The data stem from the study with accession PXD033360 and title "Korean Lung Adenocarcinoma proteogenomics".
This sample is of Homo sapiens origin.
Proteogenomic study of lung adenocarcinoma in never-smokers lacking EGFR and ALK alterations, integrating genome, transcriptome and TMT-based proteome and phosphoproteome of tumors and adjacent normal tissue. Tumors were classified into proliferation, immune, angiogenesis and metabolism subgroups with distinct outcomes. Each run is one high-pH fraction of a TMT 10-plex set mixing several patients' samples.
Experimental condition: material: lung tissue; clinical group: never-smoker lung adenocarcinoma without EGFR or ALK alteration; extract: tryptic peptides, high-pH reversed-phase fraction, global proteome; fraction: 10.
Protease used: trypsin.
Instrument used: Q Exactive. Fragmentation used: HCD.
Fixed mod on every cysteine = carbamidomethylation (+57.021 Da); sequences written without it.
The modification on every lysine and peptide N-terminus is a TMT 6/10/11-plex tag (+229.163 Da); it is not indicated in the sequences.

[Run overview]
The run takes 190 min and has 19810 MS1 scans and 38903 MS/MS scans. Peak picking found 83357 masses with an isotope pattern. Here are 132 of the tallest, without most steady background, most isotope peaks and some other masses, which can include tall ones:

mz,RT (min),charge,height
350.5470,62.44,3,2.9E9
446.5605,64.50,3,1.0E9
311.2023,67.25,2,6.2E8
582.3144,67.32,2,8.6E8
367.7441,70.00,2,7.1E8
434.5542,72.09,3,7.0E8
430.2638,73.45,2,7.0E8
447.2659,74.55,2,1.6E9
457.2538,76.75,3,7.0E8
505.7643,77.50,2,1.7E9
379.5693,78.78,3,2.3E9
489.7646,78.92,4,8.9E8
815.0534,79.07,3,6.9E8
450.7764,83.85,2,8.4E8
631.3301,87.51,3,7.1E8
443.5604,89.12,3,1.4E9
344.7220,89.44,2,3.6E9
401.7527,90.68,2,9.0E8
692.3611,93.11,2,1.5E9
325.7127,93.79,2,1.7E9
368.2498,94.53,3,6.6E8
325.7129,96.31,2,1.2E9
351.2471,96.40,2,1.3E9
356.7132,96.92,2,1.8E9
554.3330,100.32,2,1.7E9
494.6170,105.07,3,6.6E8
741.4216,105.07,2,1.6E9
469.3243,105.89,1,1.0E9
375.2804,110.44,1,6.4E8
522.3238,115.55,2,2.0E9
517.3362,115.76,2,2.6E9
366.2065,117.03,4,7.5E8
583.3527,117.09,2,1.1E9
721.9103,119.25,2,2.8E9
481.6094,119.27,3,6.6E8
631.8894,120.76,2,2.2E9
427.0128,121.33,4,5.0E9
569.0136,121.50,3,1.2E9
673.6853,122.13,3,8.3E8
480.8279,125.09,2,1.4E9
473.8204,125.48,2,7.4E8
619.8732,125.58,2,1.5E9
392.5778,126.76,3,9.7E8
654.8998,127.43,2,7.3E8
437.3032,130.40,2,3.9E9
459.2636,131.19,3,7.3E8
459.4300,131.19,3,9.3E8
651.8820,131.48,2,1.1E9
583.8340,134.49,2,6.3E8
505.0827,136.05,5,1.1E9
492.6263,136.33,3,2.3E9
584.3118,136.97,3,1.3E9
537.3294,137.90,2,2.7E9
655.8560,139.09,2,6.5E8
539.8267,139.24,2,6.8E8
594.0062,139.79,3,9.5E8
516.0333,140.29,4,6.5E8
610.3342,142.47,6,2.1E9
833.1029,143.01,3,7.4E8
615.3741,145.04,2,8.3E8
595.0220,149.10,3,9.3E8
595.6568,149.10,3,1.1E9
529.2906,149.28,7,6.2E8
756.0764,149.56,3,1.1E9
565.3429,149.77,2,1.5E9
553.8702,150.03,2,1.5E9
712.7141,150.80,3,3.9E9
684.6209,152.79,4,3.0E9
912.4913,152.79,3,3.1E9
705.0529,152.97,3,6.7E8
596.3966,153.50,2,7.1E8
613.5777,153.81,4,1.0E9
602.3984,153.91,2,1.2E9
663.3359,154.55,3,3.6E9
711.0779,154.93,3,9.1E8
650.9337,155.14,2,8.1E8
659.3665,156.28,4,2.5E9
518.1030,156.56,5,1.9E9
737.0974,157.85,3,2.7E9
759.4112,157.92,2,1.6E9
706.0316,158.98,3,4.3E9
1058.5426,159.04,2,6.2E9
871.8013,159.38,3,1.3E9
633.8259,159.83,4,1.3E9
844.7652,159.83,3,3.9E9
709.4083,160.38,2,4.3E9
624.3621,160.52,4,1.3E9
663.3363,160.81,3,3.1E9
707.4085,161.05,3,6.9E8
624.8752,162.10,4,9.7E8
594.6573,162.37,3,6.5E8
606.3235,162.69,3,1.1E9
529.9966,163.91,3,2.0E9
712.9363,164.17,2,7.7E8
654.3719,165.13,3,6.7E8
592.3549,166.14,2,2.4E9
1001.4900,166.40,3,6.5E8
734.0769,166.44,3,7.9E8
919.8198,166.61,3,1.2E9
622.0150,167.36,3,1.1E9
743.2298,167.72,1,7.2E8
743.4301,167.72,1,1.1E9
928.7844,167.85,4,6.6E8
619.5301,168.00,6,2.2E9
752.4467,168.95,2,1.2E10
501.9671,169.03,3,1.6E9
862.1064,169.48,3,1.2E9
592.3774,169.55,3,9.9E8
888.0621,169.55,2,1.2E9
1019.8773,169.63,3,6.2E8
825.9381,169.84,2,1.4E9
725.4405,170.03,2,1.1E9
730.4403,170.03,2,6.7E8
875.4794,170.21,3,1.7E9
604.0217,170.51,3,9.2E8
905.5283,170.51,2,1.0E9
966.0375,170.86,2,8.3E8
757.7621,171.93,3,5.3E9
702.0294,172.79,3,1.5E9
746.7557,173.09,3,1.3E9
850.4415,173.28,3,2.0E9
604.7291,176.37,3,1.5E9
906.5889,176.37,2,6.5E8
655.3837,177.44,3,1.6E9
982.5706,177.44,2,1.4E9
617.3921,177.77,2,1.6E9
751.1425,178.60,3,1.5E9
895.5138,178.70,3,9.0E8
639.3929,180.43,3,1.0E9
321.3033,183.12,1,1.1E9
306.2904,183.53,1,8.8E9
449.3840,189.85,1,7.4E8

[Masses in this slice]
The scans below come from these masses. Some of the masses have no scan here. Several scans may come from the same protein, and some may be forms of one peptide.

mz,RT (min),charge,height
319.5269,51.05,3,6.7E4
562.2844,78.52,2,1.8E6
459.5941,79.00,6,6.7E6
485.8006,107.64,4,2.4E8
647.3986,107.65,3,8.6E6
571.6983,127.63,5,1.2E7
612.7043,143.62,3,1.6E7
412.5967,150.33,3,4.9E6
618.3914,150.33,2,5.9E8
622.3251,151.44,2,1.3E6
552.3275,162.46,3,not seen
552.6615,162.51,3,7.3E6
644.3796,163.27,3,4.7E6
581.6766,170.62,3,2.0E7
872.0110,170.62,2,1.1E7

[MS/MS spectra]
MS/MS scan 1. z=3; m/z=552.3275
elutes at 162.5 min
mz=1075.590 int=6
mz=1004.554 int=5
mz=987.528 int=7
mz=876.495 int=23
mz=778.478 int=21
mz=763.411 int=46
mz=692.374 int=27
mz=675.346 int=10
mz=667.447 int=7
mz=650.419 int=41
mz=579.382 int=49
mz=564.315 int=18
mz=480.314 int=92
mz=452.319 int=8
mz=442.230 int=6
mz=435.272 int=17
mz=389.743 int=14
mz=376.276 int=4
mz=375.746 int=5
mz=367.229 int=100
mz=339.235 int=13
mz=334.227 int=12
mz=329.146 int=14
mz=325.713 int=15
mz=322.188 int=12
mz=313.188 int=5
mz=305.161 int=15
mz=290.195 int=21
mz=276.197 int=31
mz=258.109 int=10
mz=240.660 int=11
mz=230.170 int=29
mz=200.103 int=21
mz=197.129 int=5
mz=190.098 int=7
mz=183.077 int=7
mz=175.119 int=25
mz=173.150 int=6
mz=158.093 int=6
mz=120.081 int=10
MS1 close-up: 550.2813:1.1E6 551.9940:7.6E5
Ions assigned:
120.08 → imm. F
158.09 → y1-17
175.12 → y1
200.10 → internal AQ
230.17 → cleaved tag
240.66 → b2(2+)
258.11 → internal QE
290.20 → b3(2+)
305.16 → y2-17
313.19 → internal AQL
322.19 → y2
325.71 → b4(2+)
329.15 → internal AQE
339.24 → a1
367.23 → b1
389.74 → b5(2+)
435.27 → y3
442.23 → internal LAQE
452.32 → a2
480.31 → b2
564.32 → y4
579.38 → b3
650.42 → b4
675.35 → y5-17
692.37 → y5
763.41 → y6
778.48 → b5
876.50 → y7
987.53 → y8-17
1004.55 → y8
1075.59 → y9
Rank 1: HLVAQLAQEIFR via the M+1 peak [confident]
From: ADAMTS-like protein 1 (ADAMTSL1, Q8N6G6)

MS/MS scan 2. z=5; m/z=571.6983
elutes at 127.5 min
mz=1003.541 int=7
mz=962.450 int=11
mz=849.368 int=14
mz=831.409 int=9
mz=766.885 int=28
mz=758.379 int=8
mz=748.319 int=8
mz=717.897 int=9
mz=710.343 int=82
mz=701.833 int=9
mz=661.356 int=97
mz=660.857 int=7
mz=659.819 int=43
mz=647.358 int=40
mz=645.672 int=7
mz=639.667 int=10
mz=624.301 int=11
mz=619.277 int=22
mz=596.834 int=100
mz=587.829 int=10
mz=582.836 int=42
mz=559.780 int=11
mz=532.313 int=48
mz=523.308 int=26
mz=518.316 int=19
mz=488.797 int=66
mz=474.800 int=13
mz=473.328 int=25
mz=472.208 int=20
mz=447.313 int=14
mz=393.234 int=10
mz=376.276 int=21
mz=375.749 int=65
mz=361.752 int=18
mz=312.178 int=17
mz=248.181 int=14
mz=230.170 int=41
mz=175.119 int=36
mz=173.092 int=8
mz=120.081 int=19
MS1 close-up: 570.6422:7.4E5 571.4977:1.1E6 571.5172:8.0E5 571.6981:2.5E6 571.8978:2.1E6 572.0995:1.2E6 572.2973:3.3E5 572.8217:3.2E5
Ions assigned:
120.08 → imm. F
173.09 → internal TA
175.12 → y1
230.17 → cleaved tag
312.18 → y2
375.75 → b2(2+)
393.23 → b1
472.21 → y3
488.80 → b4(2+)
523.31 → b5-18(2+)
532.31 → b5(2+)
559.78 → y8(2+)
587.83 → b6-18(2+)
596.83 → b6(2+)
619.28 → y4
624.30 → y9(2+)
659.82 → y10(2+)
661.36 → b7(2+)
701.83 → y11-17(2+)
710.34 → y11(2+)
717.90 → b8(2+)
748.32 → y5
758.38 → y12-17(2+)
766.89 → y12(2+)
831.41 → y13(2+)
849.37 → y6
962.45 → y7
Rank 1: YKPESEELTAERITEFCHR via the M+1 peak [confident]
From: Protein disulfide-isomerase (P4HB, P07237)

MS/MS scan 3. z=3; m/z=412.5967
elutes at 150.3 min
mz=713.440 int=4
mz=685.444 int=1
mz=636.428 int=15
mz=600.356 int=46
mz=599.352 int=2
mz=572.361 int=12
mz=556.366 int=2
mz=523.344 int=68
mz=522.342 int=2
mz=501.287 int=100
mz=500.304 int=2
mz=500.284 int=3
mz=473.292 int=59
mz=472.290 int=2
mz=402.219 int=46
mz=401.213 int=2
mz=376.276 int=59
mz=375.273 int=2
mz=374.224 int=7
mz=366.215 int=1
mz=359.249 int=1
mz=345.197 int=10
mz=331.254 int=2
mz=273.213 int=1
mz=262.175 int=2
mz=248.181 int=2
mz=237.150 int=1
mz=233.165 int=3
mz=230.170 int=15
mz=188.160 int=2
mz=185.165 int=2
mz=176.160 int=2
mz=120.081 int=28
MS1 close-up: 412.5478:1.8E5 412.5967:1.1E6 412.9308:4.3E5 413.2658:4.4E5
Ions assigned:
120.08 → imm. F
230.17 → cleaved tag
262.18 → y2(2+)
345.20 → b1
359.25 → y1-17
374.22 → a2
376.28 → y1
402.22 → b2
473.29 → a3
501.29 → b3
523.34 → y2
572.36 → a4
600.36 → b4
636.43 → y3
685.44 → a5
713.44 → b5
Rank 1: DGVVLFK [confident]
From: Protein disulfide-isomerase (P4HB, P07237)

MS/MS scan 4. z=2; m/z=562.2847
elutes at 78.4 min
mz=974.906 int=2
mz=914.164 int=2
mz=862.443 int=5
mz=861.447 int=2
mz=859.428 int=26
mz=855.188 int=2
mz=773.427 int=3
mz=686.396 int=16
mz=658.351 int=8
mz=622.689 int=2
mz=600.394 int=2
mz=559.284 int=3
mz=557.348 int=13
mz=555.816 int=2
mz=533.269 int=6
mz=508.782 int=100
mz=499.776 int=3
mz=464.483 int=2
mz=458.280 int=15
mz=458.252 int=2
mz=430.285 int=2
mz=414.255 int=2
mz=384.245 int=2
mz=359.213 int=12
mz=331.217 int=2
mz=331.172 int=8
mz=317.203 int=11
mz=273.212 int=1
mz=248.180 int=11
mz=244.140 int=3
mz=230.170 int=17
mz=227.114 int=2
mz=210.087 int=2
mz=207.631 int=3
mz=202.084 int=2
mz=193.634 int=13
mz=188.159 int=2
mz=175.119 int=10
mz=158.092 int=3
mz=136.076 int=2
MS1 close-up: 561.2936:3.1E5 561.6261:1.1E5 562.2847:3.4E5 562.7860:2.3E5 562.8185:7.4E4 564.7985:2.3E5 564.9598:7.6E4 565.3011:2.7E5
Ions assigned: none
Rank 1: not identified

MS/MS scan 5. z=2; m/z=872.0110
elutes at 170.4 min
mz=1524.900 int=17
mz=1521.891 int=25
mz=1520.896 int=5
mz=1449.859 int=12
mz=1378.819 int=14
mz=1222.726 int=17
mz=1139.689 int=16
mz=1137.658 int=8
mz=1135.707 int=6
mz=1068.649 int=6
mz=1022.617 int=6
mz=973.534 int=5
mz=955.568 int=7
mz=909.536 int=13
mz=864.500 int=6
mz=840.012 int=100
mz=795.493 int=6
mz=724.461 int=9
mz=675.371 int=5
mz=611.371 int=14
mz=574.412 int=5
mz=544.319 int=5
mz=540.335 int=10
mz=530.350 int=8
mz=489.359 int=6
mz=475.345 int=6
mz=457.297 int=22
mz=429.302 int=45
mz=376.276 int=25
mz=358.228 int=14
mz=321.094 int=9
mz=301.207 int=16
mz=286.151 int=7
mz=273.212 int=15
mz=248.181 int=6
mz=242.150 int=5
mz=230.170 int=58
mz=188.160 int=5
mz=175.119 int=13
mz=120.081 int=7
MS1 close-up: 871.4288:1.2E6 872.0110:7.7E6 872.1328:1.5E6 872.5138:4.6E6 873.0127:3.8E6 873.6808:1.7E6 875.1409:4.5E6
Ions assigned:
175.12 → y1
230.17 → cleaved tag
273.21 → a1
286.15 → y2-17
301.21 → b1
358.23 → b2
429.30 → a3
457.30 → b3
540.34 → b4-64
544.32 → y4
611.37 → b5-64
675.37 → b5
795.49 → b7-64
840.01 → prec-64(2+)
909.54 → b8-64
955.57 → y8
973.53 → b8
1022.62 → b9-64
1068.65 → y9
1135.71 → b10-64
1139.69 → y10
1222.73 → y11-64
1378.82 → y13-64
Rank 1: AGVM(+15.99)ALANLLQIQR [confident]
From: RNA transcription, translation and transport factor protein (RTRAF, Q9Y224)

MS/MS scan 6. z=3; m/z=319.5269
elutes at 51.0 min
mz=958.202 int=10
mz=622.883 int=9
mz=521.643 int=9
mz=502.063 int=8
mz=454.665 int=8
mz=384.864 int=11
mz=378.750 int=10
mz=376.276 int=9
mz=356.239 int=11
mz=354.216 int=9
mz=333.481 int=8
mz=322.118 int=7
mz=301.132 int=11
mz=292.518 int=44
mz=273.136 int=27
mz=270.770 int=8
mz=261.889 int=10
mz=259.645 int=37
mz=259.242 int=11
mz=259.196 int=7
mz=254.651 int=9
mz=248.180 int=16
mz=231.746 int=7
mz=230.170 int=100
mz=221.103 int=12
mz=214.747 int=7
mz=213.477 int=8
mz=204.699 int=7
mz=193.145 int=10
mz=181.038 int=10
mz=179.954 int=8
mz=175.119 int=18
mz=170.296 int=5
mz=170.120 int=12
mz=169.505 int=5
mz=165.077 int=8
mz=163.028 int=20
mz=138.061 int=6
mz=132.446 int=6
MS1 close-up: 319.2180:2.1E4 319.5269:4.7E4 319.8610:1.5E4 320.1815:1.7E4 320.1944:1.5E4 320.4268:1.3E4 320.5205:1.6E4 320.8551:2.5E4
Ions assigned: none
Rank 1: no reliable match

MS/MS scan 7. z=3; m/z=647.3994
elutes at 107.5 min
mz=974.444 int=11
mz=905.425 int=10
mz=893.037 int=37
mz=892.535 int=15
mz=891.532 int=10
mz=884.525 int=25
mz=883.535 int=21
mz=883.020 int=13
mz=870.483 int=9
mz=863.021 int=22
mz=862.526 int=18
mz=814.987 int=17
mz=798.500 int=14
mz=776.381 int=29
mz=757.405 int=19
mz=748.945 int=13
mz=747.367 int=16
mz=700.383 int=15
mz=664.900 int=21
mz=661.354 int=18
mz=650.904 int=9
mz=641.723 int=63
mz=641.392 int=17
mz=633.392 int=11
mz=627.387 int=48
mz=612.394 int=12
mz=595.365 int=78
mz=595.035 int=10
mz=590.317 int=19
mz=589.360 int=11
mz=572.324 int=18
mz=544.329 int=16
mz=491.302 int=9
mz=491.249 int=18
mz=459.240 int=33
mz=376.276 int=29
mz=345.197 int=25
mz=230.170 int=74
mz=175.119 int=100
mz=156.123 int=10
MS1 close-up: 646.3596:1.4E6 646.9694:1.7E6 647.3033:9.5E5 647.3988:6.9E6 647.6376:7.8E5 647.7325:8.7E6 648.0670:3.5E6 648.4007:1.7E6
Ions assigned:
175.12 → y1
230.17 → cleaved tag
345.20 → b1
459.24 → b2
544.33 → a3
572.32 → b3
595.37 → y5-17
612.39 → y5
641.39 → prec-18(3+)
641.72 → prec-17(3+)
664.90 → b8(2+)
700.38 → b4
748.95 → b10(2+)
757.41 → b5
798.50 → y12(2+)
870.48 → b6
883.54 → b12(2+)
Rank 1: DNIQGITKPAIRR [confident]
From: Histone H4 (H4C1, P62805)

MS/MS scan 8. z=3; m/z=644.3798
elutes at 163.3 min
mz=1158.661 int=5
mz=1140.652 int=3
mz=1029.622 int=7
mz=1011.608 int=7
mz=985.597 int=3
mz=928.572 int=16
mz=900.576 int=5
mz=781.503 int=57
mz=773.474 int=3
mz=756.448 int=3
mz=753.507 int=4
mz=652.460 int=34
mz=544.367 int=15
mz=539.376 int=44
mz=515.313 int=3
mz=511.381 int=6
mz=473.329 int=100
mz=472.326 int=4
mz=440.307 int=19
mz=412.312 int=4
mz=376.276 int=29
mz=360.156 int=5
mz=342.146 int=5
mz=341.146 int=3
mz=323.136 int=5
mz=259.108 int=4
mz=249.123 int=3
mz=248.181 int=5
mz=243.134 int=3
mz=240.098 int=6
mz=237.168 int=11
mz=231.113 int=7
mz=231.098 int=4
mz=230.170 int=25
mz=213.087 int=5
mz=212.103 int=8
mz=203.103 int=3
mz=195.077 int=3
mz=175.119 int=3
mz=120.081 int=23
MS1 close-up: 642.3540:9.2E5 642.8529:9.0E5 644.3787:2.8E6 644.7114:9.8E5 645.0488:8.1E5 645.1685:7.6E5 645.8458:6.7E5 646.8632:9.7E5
Ions assigned:
120.08 → imm. F
203.10 → internal TE-28
213.09 → internal TE-18
230.17 → cleaved tag
231.10 → internal TE
231.11 → internal FT-18
237.17 → y2(2+)
243.13 → internal IE
249.12 → internal FT
376.28 → y1
412.31 → a2
440.31 → b2
473.33 → y2
511.38 → a3
539.38 → b3
544.37 → y3
652.46 → b4
753.51 → a5
756.45 → y5-17
773.47 → y5
781.50 → b5
900.58 → a6
928.57 → b6
1011.61 → b7-18
1029.62 → b7
1140.65 → b8-18
1158.66 → b8
Rank 1: PLVIEFTEQTAPK [confident]
From: Protein disulfide-isomerase (P4HB, P07237)

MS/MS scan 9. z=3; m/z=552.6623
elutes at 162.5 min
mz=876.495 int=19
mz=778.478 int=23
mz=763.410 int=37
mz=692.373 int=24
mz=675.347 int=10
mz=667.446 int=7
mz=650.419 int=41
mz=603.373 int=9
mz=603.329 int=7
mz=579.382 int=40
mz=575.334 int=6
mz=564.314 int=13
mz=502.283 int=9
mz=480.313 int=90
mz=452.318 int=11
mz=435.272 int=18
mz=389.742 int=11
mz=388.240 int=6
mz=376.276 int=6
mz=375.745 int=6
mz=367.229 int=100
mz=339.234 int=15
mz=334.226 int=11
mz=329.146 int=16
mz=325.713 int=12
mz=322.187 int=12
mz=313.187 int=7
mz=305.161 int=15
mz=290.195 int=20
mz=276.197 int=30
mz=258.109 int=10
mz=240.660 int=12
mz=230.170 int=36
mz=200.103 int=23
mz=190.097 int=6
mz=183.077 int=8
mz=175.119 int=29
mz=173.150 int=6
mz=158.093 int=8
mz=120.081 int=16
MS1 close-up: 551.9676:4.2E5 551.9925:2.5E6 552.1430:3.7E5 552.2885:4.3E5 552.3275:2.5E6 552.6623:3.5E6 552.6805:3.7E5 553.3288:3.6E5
Ions assigned:
120.08 → imm. F
158.09 → y1-17
175.12 → y1
200.10 → internal AQ
230.17 → cleaved tag
240.66 → b2(2+)
258.11 → internal QE
290.20 → b3(2+)
305.16 → y2-17
313.19 → internal AQL
322.19 → y2
325.71 → b4(2+)
329.15 → internal AQE
339.23 → a1
367.23 → b1
389.74 → b5(2+)
435.27 → y3
452.32 → a2
480.31 → b2
564.31 → y4
579.38 → b3
650.42 → b4
675.35 → y5-17
692.37 → y5
763.41 → y6
778.48 → b5
876.50 → y7
Rank 1: HLVAQLAQEIFR via the M+2 peak [confident]
From: ADAMTS-like protein 1 (ADAMTSL1, Q8N6G6)

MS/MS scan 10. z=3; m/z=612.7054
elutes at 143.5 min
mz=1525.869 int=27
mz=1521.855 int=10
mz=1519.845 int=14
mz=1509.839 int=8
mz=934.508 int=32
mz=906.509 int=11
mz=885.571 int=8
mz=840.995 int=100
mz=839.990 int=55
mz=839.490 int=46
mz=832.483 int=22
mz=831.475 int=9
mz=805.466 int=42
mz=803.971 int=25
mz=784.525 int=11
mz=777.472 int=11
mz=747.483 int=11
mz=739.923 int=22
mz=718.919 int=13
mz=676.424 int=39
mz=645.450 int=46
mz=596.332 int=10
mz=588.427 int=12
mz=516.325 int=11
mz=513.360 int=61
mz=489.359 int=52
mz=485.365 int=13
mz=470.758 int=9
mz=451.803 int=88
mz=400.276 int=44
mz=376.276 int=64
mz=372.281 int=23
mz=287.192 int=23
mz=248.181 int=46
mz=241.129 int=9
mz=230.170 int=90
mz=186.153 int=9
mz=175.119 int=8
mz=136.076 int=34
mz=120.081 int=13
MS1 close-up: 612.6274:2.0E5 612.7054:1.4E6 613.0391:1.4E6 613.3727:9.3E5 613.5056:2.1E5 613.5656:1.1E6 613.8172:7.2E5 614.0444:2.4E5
Ions assigned:
136.08 → imm. Y
230.17 → cleaved tag
287.19 → b1
372.28 → a2
376.28 → y1
400.28 → b2
451.80 → y6(2+)
485.37 → a3
489.36 → y2
513.36 → b3
516.33 → y7(2+)
588.43 → y3
596.33 → b8(2+)
645.45 → y4
676.42 → b4
718.92 → y10(2+)
777.47 → a5
784.53 → y5-17
805.47 → b5
885.57 → y6-17
906.51 → a6
934.51 → b6
Rank 1: GLIYEETRGVLK [confident]
From: Histone H4 (H4C1, P62805)

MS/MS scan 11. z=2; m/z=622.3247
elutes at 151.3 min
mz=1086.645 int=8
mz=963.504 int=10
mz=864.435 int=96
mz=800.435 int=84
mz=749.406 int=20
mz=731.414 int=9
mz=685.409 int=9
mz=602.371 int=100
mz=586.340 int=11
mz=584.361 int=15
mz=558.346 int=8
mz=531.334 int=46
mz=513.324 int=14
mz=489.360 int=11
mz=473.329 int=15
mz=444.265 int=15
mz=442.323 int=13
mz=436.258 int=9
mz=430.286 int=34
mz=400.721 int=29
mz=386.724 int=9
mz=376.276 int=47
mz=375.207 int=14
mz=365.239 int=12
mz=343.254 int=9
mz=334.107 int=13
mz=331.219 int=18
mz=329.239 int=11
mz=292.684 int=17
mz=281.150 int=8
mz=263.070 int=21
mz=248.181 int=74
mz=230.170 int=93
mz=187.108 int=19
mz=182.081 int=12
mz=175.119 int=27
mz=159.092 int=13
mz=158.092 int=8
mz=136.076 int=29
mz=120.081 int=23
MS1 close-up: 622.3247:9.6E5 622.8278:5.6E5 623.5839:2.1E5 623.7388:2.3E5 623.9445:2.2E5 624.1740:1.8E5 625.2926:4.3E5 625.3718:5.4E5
Ions assigned:
136.08 → imm. Y
182.08 → y1
230.17 → cleaved tag
281.15 → y2
331.22 → b1
334.11 → internal AM(+15.99)D
430.29 → b2
513.32 → b3-18
531.33 → b3
584.36 → b4-18
602.37 → b4
685.41 → b5-64
749.41 → b5
800.44 → b6-64
864.44 → b6
963.50 → b7
Rank 1: TVTAM(+15.99)DVVY [confident]
From: Histone H4 (H4C1, P62805)

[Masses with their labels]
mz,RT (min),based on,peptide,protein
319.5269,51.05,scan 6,no label,-
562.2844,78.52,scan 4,no label,-
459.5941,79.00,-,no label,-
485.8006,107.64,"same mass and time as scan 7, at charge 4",DNIQGITKPAIRR,H4C1
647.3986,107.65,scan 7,DNIQGITKPAIRR,H4C1
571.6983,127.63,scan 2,YKPESEELTAERITEFCHR via the M+1 peak,P4HB
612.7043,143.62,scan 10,GLIYEETRGVLK,H4C1
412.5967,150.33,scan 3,DGVVLFK,P4HB
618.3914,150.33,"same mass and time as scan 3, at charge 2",DGVVLFK,P4HB
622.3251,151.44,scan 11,TVTAM(+15.99)DVVY,H4C1
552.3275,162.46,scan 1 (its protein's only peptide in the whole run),HLVAQLAQEIFR via the M+1 peak,ADAMTSL1 (rests on one peptide)
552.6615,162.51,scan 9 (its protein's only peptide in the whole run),HLVAQLAQEIFR via the M+2 peak,ADAMTSL1 (rests on one peptide)
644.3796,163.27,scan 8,PLVIEFTEQTAPK,P4HB
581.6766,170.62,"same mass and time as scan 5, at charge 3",AGVM(+15.99)ALANLLQIQR,RTRAF
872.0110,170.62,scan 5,AGVM(+15.99)ALANLLQIQR,RTRAF

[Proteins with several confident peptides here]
- Scans 2, 3 and 8: 3 peptides of Protein disulfide-isomerase (P4HB, P07237). These scans cover residues 201-207, 235-247 and 327-345 of its 508 residues.
- Scans 7, 10 and 11: 3 peptides of Histone H4 (H4C1, P62805). These scans cover residues 25-37, 49-60 and 81-89 of its 103 residues.